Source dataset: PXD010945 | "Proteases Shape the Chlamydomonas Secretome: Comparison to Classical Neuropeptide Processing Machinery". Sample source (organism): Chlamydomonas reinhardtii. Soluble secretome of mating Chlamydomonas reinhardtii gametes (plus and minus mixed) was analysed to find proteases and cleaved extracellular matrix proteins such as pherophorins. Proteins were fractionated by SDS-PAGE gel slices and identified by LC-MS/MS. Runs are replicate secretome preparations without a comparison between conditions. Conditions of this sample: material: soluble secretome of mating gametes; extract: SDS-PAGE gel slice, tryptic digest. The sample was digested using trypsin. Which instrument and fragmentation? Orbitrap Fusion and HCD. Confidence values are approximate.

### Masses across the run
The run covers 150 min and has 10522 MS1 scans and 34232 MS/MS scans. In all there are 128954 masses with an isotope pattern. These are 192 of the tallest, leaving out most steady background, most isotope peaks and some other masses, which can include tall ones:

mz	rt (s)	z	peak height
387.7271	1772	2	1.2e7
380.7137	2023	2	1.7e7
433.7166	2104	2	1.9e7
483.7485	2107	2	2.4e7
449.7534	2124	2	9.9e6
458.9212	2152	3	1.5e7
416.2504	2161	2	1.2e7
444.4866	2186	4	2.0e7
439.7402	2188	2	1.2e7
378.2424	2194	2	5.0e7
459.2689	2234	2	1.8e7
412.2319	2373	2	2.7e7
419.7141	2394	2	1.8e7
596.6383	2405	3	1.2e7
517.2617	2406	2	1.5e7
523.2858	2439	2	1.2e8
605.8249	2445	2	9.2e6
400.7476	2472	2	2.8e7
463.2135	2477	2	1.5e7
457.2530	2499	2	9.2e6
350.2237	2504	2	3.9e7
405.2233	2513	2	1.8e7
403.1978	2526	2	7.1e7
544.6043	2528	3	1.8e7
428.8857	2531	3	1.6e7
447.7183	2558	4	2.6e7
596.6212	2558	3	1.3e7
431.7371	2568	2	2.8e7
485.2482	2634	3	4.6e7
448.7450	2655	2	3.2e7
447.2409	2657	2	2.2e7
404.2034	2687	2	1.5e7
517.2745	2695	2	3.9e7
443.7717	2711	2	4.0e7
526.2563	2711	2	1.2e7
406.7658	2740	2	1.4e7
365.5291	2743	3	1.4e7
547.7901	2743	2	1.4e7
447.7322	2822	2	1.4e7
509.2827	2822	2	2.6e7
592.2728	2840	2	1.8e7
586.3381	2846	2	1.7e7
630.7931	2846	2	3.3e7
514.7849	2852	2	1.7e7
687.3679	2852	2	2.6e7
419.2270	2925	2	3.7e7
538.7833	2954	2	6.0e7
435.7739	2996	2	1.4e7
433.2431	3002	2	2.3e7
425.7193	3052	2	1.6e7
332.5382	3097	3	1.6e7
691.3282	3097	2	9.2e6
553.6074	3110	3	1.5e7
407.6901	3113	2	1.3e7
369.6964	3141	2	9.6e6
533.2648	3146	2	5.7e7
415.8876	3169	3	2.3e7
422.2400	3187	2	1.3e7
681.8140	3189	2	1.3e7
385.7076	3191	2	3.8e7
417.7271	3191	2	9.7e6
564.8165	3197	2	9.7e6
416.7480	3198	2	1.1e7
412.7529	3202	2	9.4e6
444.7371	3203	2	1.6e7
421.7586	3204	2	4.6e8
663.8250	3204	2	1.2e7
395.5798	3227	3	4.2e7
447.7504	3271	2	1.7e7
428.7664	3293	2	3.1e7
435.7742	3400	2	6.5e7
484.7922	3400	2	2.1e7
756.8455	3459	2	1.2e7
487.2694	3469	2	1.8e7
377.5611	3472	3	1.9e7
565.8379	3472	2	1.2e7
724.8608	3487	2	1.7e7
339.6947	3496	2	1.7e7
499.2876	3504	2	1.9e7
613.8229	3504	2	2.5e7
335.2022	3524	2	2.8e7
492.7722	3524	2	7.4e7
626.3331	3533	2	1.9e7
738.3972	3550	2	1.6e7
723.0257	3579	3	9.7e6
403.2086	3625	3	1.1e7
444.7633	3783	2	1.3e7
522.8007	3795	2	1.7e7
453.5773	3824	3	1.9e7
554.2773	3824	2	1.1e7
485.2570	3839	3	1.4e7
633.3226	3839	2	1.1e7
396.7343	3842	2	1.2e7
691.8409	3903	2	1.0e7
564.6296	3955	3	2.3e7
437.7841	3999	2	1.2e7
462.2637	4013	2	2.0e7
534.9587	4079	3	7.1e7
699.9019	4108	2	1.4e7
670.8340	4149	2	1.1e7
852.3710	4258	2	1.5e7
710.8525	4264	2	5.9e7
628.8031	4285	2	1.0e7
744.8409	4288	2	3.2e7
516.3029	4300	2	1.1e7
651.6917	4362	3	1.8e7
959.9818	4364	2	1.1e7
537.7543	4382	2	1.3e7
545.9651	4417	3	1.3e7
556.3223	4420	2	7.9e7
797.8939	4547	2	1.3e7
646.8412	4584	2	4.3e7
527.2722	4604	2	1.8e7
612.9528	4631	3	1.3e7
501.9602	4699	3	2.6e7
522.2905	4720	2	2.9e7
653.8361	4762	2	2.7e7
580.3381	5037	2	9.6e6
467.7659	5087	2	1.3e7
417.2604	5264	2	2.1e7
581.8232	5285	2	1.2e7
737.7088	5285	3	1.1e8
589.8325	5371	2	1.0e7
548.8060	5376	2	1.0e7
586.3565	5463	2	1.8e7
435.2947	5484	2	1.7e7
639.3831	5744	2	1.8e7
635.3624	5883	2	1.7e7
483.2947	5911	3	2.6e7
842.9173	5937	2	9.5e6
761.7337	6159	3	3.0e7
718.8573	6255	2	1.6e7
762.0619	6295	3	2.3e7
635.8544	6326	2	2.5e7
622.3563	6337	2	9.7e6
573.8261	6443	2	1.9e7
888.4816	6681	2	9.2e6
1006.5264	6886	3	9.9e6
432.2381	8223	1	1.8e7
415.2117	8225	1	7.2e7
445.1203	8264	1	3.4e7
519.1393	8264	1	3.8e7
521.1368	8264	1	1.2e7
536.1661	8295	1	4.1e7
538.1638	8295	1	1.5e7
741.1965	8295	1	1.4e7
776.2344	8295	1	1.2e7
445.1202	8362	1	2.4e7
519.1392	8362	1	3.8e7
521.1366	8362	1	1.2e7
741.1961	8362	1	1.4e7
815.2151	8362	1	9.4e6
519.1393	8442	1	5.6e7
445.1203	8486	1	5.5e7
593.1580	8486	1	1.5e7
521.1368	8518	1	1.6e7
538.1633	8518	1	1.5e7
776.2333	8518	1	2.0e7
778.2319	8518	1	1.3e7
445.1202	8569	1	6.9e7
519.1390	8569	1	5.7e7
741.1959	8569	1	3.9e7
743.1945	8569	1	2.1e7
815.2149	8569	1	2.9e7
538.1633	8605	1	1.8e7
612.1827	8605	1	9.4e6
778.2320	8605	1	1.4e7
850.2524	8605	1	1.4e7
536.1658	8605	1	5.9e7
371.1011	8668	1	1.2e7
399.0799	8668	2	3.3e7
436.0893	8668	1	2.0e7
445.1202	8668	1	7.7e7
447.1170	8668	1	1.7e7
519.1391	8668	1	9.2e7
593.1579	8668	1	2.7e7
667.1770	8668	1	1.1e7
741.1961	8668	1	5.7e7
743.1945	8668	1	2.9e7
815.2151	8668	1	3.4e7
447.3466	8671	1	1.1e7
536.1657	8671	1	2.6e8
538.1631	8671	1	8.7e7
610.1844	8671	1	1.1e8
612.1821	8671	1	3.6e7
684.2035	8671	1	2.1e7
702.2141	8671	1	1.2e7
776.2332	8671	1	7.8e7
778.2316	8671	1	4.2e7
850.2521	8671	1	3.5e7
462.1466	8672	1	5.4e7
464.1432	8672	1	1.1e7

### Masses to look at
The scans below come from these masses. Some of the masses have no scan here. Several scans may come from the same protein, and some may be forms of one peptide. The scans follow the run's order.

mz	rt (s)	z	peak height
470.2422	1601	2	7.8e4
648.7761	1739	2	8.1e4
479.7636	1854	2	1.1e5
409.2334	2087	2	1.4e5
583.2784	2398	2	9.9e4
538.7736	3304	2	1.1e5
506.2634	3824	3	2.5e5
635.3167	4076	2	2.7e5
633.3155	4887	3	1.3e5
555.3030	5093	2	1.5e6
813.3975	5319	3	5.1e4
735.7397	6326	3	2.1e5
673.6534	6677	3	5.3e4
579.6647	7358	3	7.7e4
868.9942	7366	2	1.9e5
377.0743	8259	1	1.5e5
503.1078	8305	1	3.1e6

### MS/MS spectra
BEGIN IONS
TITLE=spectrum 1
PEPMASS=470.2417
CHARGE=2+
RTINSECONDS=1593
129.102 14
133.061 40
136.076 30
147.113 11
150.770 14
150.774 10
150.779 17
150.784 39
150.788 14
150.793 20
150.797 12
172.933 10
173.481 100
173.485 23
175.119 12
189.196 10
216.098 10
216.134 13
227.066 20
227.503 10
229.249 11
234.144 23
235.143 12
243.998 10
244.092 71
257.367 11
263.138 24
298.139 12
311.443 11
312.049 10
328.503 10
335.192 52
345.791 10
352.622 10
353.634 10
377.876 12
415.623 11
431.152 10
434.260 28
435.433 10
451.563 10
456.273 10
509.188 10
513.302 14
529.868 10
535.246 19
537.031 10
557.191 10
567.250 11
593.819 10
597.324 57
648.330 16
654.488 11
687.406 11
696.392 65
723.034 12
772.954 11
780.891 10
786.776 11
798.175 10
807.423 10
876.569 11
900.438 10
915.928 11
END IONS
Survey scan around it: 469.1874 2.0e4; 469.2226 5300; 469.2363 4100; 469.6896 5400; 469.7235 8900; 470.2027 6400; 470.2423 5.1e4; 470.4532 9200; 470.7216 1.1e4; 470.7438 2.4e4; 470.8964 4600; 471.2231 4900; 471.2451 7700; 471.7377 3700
Peptide call: DQVYVTSK
Estimated confidence: secure
Source protein: NADP-dependent oxidoreductase domain-containing protein (CHLRE_16g692800v5, A8JBH9)
Annotated peaks: 147.113 y1, 234.144 y2, 335.192 y3, 434.260 y4, 597.324 y5, 696.392 y6, 244.092 b2, 129.102 y1-H2O, 216.134 y2-H2O, 807.423 y7-NH3, 227.066 b2-NH3, 216.098 a2, 136.076 immonium Y

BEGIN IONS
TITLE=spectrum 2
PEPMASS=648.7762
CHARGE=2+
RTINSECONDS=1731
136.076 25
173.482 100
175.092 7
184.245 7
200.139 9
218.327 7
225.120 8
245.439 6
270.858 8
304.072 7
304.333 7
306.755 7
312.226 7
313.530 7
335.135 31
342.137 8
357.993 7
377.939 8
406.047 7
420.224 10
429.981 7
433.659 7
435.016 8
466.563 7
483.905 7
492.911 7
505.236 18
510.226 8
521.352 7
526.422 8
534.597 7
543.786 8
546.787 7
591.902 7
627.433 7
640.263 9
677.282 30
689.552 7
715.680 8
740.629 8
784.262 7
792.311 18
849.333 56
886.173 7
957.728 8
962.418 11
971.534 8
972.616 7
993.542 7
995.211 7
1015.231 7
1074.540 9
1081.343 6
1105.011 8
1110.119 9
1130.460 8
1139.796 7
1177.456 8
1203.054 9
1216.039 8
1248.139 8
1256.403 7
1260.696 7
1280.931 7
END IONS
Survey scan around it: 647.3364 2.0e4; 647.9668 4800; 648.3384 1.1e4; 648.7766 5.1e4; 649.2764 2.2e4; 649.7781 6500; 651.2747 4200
Peptide call: YGNLGDGDSQDR
Estimated confidence: probable
Source protein: UV-B photoreceptor (CHLRE_05g230600v5, A0A141CN32)
Annotated peaks: 849.333 y8, 962.418 y9, 335.135 b3, 505.236 b5, 677.282 b7, 792.311 b8, 640.263 parent-NH3++, 136.076 immonium Y

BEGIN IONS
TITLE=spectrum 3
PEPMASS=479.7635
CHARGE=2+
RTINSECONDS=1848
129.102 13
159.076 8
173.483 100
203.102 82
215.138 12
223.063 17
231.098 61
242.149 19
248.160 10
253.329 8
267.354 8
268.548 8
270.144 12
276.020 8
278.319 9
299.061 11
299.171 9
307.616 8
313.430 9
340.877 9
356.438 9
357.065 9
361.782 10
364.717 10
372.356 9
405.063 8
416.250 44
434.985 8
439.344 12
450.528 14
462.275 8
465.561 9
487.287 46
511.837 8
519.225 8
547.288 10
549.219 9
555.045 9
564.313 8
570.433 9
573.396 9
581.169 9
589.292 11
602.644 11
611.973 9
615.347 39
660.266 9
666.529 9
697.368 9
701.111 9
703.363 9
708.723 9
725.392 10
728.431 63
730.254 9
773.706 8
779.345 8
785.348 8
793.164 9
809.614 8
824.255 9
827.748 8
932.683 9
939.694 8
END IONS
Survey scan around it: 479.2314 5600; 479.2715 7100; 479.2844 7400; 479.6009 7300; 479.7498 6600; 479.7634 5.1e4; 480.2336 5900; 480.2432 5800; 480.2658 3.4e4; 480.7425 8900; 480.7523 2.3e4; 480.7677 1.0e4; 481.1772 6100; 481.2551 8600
Peptide call: TELQAPATK
Estimated confidence: secure
Source protein: Uncharacterized protein (CHLRE_01g058886v5, A0A2K3E8F6)
Annotated peaks: 248.160 y2, 416.250 y4, 487.287 y5, 615.347 y6, 728.431 y7, 364.717 y7++, 231.098 b2, 129.102 y1-H2O, 299.171 y6-H2O++, 203.102 a2, 270.144 internal PAT

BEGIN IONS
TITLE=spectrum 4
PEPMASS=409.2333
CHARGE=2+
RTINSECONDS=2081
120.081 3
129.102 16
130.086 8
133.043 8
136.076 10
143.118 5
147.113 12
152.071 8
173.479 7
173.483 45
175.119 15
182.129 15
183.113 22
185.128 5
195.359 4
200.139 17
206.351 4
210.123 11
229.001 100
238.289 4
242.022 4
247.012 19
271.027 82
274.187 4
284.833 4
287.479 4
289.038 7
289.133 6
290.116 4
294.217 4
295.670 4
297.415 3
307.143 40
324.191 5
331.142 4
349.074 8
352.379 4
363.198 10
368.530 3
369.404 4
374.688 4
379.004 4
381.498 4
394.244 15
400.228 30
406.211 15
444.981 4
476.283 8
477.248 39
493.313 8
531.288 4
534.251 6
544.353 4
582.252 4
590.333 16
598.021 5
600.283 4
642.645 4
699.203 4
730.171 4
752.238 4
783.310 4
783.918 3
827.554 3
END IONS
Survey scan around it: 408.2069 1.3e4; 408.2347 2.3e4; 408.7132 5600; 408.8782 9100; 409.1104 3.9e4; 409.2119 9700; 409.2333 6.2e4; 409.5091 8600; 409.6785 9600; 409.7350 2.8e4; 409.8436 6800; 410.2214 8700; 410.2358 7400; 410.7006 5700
Peptide call: QVIAVC(cam)K
Estimated confidence: secure
Source protein: Uncharacterized protein (CHLRE_01g058886v5, A0A2K3E8F6)
Annotated peaks: 147.113 y1, 307.143 y2, 406.211 y3, 477.248 y4, 590.333 y5, 295.670 y5++, 129.102 y1-H2O, 130.086 y1-NH3, 289.133 y2-H2O, 290.116 y2-NH3, 210.123 b2-H2O, 324.191 b3-NH3, 394.244 b4-H2O, 493.313 b5-H2O, 200.139 a2, 400.228 parent-H2O++, 331.142 internal AVC(cam), 133.043 immonium C(cam)

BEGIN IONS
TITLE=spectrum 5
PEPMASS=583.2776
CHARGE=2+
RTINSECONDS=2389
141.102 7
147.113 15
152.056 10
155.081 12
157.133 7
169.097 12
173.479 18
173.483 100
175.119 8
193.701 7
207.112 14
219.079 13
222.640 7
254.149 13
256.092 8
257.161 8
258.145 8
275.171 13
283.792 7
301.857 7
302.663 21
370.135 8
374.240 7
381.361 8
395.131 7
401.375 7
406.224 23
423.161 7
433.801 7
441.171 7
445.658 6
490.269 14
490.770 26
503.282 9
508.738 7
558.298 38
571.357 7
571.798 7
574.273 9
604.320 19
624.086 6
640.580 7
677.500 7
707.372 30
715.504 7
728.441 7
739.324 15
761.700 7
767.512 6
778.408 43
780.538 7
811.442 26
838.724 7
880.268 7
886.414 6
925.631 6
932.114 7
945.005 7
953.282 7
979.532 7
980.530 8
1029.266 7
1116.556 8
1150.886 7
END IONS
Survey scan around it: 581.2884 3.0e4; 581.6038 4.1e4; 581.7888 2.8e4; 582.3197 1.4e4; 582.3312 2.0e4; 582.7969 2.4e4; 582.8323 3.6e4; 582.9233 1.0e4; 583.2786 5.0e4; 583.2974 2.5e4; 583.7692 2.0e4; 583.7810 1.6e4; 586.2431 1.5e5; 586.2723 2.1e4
Peptide call: GGSGEAGFEVQK
Estimated confidence: secure
Source protein: Uncharacterized protein (CHLRE_01g058886v5, A0A2K3E8F6)
Annotated peaks: 147.113 y1, 275.171 y2, 374.240 y3, 503.282 y4, 707.372 y6, 778.408 y7, 257.161 y2-H2O, 258.145 y2-NH3, 370.135 b5-H2O, 441.171 b6-H2O, 574.273 parent-H2O++

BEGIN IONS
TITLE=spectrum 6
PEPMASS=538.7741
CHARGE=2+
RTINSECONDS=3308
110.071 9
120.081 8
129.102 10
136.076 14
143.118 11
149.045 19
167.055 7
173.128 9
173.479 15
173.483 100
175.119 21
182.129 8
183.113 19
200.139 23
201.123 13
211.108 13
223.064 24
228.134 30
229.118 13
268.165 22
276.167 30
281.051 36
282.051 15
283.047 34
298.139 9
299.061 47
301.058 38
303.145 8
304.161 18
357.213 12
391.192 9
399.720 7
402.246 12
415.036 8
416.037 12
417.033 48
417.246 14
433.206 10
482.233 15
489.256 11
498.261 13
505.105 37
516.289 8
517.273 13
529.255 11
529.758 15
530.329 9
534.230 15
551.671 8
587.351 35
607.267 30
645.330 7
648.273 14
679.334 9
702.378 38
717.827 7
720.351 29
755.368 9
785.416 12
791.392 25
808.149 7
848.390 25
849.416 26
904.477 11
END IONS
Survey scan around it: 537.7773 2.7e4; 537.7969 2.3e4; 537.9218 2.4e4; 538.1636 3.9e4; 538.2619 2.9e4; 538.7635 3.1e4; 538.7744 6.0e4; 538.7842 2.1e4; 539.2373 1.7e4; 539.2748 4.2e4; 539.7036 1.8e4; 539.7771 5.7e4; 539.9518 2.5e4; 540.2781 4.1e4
Peptide call: LNM(ox)DGLLER
Estimated confidence: secure
Source protein: Uncharacterized protein (CHLRE_01g058886v5, A0A2K3E8F6)
Annotated peaks: 175.119 y1, 304.161 y2, 417.246 y3, 530.329 y4, 587.351 y5, 702.378 y6, 849.416 y7, 482.233 y8++, 228.134 b2, 785.416 y7-CH4SO, 211.108 b2-NH3, 755.368 b7-H2O, 200.139 a2

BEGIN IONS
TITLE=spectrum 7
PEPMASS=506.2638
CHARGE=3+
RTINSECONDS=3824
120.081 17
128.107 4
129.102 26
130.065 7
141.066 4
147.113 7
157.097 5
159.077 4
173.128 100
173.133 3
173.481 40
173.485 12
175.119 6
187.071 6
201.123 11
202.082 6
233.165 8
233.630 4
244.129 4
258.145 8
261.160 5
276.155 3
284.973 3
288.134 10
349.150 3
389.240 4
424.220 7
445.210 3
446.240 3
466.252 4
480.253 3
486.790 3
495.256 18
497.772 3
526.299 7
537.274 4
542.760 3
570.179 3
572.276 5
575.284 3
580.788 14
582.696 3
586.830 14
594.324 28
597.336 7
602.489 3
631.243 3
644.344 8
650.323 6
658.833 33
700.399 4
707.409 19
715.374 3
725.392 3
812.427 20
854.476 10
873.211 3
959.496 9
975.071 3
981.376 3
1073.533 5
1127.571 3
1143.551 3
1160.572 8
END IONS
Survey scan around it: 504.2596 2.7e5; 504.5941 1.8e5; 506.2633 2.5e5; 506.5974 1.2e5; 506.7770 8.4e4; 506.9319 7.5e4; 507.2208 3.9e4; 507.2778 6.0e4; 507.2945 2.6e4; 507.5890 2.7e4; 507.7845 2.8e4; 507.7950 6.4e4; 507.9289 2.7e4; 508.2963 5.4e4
Peptide call: SIGVSNFSQAHLEK
Estimated confidence: secure
Source protein: NADP-dependent oxidoreductase domain-containing protein (CHLRE_16g692800v5, A8JBH9)
Annotated peaks: 147.113 y1, 276.155 y2, 389.240 y3, 526.299 y4, 597.336 y5, 725.392 y6, 812.427 y7, 959.496 y8, 480.253 y8++, 1073.533 y9, 537.274 y9++, 1160.572 y10, 580.788 y10++, 658.833 y12++, 715.374 y13++, 201.123 b2, 258.145 b3, 129.102 y1-H2O, 1143.551 y10-NH3, 572.276 y10-NH3++, 650.323 y12-NH3++, 173.128 a2, 157.097 internal GV, 202.082 internal SN, 244.129 internal GVS, 349.150 internal SNF, 120.081 immonium F
Probable co-eluting peptide: GTFIVAGGYK (2+, m/z 506.78): 159.077 b2, 424.220 y4, 495.256 y5, 594.324 y6, 707.409 y7, 854.476 y8

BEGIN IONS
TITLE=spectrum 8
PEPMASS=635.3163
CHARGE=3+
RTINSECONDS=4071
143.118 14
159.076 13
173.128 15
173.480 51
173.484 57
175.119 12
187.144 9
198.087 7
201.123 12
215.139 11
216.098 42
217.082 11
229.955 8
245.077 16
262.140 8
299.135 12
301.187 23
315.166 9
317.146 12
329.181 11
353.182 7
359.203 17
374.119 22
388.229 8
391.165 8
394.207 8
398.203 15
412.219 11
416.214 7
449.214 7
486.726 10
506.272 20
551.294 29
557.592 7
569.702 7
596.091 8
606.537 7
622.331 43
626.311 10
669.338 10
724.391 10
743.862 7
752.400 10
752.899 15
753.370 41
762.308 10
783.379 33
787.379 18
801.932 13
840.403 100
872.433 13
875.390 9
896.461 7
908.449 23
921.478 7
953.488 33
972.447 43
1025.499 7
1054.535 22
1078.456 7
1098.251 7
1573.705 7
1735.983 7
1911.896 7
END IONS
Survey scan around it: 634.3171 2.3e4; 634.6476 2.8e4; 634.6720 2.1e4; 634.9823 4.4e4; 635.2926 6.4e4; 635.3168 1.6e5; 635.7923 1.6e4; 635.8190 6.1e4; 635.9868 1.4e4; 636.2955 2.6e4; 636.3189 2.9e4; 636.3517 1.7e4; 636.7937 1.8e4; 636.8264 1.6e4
Peptide call: TGGISINSTVPLTHM(ox)DDK picked at isotope +2
Estimated confidence: probable
Source protein: Uncharacterized protein (CHLRE_01g058886v5, A0A2K3E8F6)
Annotated peaks: 262.140 y2, 762.308 y6, 875.390 y7, 972.447 y8, 486.726 y8++, 743.862 y13++, 787.379 y14++, 872.433 y16++, 159.076 b2, 216.098 b3, 329.181 b4, 416.214 b5, 908.449 y8-CH4SO, 198.087 b3-H2O, 398.203 b5-H2O, 626.311 b7-NH3, 301.187 a4, 315.166 internal SIN

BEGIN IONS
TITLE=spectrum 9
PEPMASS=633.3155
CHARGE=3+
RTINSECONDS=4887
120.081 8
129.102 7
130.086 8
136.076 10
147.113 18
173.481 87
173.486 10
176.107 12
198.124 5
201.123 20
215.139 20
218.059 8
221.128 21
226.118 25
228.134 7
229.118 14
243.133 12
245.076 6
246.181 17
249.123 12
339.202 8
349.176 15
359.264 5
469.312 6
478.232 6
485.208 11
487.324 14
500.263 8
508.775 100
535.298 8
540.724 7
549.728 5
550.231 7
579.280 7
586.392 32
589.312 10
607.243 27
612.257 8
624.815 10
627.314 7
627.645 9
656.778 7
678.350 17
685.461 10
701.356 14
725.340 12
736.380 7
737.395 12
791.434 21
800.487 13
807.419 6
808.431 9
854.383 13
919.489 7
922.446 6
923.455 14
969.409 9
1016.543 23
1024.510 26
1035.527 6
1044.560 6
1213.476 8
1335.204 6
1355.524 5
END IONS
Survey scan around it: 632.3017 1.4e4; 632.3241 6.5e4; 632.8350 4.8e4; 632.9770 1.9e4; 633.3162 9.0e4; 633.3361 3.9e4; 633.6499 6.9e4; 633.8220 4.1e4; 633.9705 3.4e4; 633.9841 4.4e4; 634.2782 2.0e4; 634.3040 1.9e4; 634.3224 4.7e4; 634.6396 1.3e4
Peptide call: C(cam)GLSHGLEDEDVVQIVK
Estimated confidence: secure
Source protein: Uncharacterized protein (CHLRE_01g058886v5, A0A2K3E8F6)
Annotated peaks: 147.113 y1, 246.181 y2, 359.264 y3, 487.324 y4, 586.392 y5, 685.461 y6, 800.487 y7, 1044.560 y9, 218.059 b2, 612.257 b6, 725.340 b7, 854.383 b8, 969.409 b9, 485.208 b9++, 549.728 b10++, 1213.476 b11, 607.243 b11++, 656.778 b12++, 129.102 y1-H2O, 130.086 y1-NH3, 469.312 y4-H2O, 540.724 b10-H2O++, 627.314 parent-H2O+++, 627.645 parent-NH3+++, 550.231 b10++ isotope
Probable co-eluting peptide: FTPQLVTAMEK (2+, m/z 632.83): 249.123 b2, 478.232 y4, 579.280 y5, 678.350 y6, 791.434 y7, 919.489 y8, 1016.543 y9

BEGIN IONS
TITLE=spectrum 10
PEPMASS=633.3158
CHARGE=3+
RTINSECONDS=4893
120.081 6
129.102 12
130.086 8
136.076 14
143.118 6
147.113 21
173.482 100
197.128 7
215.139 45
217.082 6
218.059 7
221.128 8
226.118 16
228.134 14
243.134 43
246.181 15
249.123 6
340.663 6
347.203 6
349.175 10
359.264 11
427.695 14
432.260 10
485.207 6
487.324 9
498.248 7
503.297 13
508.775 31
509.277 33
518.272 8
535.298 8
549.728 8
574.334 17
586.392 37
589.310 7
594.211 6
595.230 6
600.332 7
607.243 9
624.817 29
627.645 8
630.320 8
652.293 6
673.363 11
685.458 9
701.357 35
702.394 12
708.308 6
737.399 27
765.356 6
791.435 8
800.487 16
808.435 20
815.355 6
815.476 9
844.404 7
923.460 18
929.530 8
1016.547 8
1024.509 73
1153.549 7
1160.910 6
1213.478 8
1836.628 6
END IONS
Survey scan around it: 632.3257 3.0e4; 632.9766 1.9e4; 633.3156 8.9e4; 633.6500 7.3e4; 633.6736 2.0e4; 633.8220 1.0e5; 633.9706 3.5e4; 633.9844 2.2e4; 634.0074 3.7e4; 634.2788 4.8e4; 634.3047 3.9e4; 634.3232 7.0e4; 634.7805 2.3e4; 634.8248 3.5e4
The same precursor as scan 9 and at about the same time. The peaks in common include scan 9's b11++, y1, y2, y3, y4, y5, y6 and y7.
Peptide call: C(cam)GLSHGLEDEDVVQIVK
Estimated confidence: secure
Source protein: Uncharacterized protein (CHLRE_01g058886v5, A0A2K3E8F6)
Annotated peaks: 147.113 y1, 246.181 y2, 359.264 y3, 487.324 y4, 586.392 y5, 685.458 y6, 800.487 y7, 929.530 y8, 218.059 b2, 427.695 b8++, 485.207 b9++, 549.728 b10++, 1213.478 b11, 607.243 b11++, 129.102 y1-H2O, 130.086 y1-NH3, 627.645 parent-NH3+++

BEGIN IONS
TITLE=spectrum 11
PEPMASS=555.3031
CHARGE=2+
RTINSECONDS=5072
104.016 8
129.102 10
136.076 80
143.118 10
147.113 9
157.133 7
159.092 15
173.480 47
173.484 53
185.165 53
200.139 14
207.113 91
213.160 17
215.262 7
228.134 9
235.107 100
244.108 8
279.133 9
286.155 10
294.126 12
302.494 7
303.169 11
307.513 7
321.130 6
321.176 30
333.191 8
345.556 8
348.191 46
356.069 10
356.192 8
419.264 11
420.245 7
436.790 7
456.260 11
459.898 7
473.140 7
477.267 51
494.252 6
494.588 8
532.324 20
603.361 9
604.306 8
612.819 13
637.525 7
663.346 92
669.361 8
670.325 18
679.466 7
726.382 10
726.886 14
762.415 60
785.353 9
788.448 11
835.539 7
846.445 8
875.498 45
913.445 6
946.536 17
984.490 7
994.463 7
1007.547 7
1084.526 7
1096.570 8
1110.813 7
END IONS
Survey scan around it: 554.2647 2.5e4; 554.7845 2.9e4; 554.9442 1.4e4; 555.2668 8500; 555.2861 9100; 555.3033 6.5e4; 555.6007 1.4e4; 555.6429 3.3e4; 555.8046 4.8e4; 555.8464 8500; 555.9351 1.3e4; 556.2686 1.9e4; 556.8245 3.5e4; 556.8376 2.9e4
Peptide call: YALVWGVSSK
Estimated confidence: secure
Source protein: Uncharacterized protein (CHLRE_01g058886v5, A0A2K3E8F6)
Annotated peaks: 147.113 y1, 321.176 y3, 420.245 y4, 477.267 y5, 663.346 y6, 762.415 y7, 875.498 y8, 946.536 y9, 235.107 b2, 348.191 b3, 129.102 y1-H2O, 303.169 y3-H2O, 207.113 a2, 185.165 internal LV-CO, 213.160 internal LV, 244.108 internal WG, 286.155 internal VW, 456.260 internal LVWG, 136.076 immonium Y, 159.092 immonium W

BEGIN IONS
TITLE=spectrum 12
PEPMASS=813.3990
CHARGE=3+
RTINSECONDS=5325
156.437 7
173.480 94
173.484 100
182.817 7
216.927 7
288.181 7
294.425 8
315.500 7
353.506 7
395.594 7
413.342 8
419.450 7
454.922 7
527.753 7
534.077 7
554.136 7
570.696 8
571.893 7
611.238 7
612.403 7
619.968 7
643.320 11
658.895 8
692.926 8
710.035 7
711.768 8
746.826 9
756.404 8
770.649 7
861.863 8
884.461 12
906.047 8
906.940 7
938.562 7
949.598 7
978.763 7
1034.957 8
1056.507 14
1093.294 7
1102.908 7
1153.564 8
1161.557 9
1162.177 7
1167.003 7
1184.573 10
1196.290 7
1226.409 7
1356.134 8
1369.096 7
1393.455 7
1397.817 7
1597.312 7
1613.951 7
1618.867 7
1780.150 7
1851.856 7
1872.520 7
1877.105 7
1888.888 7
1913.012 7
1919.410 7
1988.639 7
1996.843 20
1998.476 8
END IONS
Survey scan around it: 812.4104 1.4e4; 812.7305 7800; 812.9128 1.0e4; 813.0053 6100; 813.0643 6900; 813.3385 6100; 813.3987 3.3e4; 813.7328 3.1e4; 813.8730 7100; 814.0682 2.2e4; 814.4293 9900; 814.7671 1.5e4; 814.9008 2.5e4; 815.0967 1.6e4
Peptide call: VAC(cam)GDTHTLVVTQGDGALYTFGR
Estimated confidence: probable
Source protein: UV-B photoreceptor (CHLRE_05g230600v5, A0A141CN32)
Annotated peaks: 643.320 y5, 756.404 y6, 884.461 y8, 1056.507 y10, 1184.573 y11, 527.753 b10++, 1153.564 b11

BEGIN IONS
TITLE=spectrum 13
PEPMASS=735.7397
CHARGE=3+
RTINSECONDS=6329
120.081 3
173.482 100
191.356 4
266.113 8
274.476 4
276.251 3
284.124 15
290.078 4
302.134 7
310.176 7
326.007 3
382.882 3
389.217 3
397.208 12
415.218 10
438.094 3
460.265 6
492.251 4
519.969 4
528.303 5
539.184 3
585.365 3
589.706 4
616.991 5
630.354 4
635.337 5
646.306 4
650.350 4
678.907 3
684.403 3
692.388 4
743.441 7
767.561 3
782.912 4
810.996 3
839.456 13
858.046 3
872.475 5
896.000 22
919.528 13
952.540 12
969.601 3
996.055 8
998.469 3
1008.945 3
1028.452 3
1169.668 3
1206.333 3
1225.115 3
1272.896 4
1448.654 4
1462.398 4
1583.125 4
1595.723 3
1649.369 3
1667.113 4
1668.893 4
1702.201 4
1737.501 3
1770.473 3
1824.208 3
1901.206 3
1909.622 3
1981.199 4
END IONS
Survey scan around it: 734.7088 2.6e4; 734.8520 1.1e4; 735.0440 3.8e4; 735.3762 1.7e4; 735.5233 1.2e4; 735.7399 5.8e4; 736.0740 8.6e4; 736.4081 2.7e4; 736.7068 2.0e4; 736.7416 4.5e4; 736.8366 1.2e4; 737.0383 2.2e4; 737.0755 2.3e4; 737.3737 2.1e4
Peptide call: (ac)-ATSLLLNSGHHIPSVGLGVYK
Estimated confidence: probable
Source protein: NADP-dependent oxidoreductase domain-containing protein (CHLRE_16g692800v5, A8JBH9)
Annotated peaks: 310.176 y2, 919.528 y9, 460.265 y9++, 1169.668 y11, 782.912 y15++, 839.456 y16++, 896.000 y17++, 952.540 y18++, 996.055 y19++, 302.134 b3, 415.218 b4, 528.303 b5, 284.124 b3-H2O, 397.208 b4-H2O, 635.337 b12-NH3++

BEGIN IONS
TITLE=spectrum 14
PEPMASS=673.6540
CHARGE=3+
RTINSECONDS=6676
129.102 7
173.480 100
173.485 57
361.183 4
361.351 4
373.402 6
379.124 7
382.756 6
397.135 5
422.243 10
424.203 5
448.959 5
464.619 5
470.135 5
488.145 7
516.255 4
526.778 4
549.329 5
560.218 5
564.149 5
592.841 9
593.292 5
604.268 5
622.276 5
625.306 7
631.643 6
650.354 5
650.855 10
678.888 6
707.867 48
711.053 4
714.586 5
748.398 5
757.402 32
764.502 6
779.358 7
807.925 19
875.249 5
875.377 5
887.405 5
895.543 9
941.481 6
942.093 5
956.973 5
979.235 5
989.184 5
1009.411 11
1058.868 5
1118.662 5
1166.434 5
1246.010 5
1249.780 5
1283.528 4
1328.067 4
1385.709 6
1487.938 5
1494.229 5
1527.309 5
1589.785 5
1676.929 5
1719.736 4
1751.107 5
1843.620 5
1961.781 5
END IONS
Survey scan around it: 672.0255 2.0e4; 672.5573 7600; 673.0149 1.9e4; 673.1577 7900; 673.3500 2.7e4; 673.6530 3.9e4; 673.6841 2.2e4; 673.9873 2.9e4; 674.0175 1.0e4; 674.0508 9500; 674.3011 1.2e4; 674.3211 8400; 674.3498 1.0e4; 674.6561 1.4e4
Peptide call: EDC(cam)TVDDLIDVIEGNRR
Estimated confidence: probable
Source protein: Uncharacterized protein (CHLRE_01g058886v5, A0A2K3E8F6)
Annotated peaks: 422.243 y7++, 592.841 y10++, 650.354 y11++, 707.867 y12++, 757.402 y13++, 807.925 y14++, 941.481 y8-NH3, 748.398 y13-H2O++, 488.145 b4-H2O

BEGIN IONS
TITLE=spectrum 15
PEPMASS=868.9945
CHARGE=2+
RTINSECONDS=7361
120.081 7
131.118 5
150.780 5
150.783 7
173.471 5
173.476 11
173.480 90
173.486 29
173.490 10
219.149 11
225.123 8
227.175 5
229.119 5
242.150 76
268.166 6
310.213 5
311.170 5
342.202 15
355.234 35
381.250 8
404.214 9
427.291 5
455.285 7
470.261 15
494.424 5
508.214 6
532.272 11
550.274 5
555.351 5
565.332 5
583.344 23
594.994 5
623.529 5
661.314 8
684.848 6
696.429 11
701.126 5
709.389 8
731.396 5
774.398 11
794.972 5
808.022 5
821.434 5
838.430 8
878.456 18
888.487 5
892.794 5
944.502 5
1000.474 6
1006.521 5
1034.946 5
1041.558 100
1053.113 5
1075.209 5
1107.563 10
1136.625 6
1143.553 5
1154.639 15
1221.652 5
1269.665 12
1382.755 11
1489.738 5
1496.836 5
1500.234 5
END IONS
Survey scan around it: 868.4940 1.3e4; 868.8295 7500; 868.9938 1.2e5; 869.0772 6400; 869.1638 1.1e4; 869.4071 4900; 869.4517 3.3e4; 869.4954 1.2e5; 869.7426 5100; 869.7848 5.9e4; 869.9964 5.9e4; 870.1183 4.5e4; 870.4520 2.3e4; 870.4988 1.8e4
Peptide call: IQLLDLPGIIEGAAEGK
Estimated confidence: secure
Source protein: Uncharacterized protein (CHLRE_01g058886v5, A0A2K3E8F6)
Annotated peaks: 404.214 y4, 532.272 y6, 661.314 y7, 774.398 y8, 944.502 y10, 1041.558 y11, 1154.639 y12, 1269.665 y13, 1382.755 y14, 242.150 b2, 355.234 b3, 583.344 b5, 696.429 b6, 1136.625 y12-H2O, 225.123 b2-NH3, 565.332 b5-H2O, 555.351 a5, 227.175 internal LL, 229.119 internal LD, 268.166 internal LPG, 342.202 internal LLD, 381.250 internal LPGI, 455.285 internal LLDL, 470.261 internal QLLD
Probable co-eluting peptide: FVGTGYFDLVSTVITQGTSSTNALK (3+, m/z 869.45): 821.434 y8, 878.456 y9, 1000.474 b9, 1006.521 y10, 1107.563 y11

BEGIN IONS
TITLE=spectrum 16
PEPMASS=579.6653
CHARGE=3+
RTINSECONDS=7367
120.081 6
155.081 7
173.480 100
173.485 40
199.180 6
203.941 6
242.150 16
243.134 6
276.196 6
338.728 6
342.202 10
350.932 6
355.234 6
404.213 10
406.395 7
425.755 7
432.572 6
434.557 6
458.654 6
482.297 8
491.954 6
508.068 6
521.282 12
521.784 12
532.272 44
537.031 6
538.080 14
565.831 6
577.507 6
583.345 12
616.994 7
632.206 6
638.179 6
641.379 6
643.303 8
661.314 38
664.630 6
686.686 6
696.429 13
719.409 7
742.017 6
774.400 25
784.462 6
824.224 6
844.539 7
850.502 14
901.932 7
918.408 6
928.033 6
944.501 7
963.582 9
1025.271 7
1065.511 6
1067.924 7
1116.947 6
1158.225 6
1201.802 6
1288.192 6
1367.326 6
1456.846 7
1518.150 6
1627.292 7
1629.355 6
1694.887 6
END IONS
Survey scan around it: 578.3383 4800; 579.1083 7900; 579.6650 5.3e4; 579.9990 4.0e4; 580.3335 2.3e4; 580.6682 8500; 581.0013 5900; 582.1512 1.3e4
Same neutral mass as scan 15, in a different charge state and at about the same time. Recurring here: that scan's b3, b5, b6, y4, y6, y7, y8 and y10.
Peptide call: IQLLDLPGIIEGAAEGK
Estimated confidence: secure
Source protein: Uncharacterized protein (CHLRE_01g058886v5, A0A2K3E8F6)
Annotated peaks: 404.213 y4, 532.272 y6, 661.314 y7, 774.400 y8, 944.501 y10, 521.282 y11++, 242.150 b2, 355.234 b3, 583.345 b5, 696.429 b6, 850.502 b8, 963.582 b9, 643.303 y7-H2O, 342.202 internal LLD, 521.784 y11++ isotope

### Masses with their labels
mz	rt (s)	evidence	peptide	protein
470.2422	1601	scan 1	DQVYVTSK	NADP-dependent oxidoreductase domain-containing protein (A8JBH9)
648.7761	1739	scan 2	YGNLGDGDSQDR	UV-B photoreceptor (A0A141CN32)
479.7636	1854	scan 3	TELQAPATK	Uncharacterized protein (A0A2K3E8F6)
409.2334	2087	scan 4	QVIAVC(cam)K	Uncharacterized protein (A0A2K3E8F6)
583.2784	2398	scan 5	GGSGEAGFEVQK	Uncharacterized protein (A0A2K3E8F6)
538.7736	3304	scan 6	LNM(ox)DGLLER	Uncharacterized protein (A0A2K3E8F6)
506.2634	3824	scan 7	SIGVSNFSQAHLEK	NADP-dependent oxidoreductase domain-containing protein (A8JBH9)
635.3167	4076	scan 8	TGGISINSTVPLTHM(ox)DDK picked at isotope +2	Uncharacterized protein (A0A2K3E8F6)
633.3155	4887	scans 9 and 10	C(cam)GLSHGLEDEDVVQIVK	Uncharacterized protein (A0A2K3E8F6)
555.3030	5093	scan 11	YALVWGVSSK	Uncharacterized protein (A0A2K3E8F6)
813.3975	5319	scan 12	VAC(cam)GDTHTLVVTQGDGALYTFGR	UV-B photoreceptor (A0A141CN32)
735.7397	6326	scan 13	(ac)-ATSLLLNSGHHIPSVGLGVYK	NADP-dependent oxidoreductase domain-containing protein (A8JBH9)
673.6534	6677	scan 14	EDC(cam)TVDDLIDVIEGNRR	Uncharacterized protein (A0A2K3E8F6)
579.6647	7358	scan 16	IQLLDLPGIIEGAAEGK	Uncharacterized protein (A0A2K3E8F6)
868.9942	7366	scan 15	IQLLDLPGIIEGAAEGK	Uncharacterized protein (A0A2K3E8F6)
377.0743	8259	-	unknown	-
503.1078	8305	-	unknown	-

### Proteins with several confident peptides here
- Scans 1, 7 and 13: 3 peptides of NADP-dependent oxidoreductase domain-containing protein (CHLRE_16g692800v5, A8JBH9). These scans cover residues 2-22, 68-75 and 134-147 of its 274 residues.
- Scans 2 and 12: 2 peptides of UV-B photoreceptor (CHLRE_05g230600v5, A0A141CN32). These scans cover residues 120-142 and 197-208 of its 465 residues.
- Scans 3, 4, 5, 6, 8, 9, 10, 11, 14, 15 and 16: 9 peptides of Uncharacterized protein (CHLRE_01g058886v5, A0A2K3E8F6). These scans cover residues 39-59, 111-127, 132-138, 184-201, 221-237, 274-282, 335-344 and 350-366 of its 400 residues.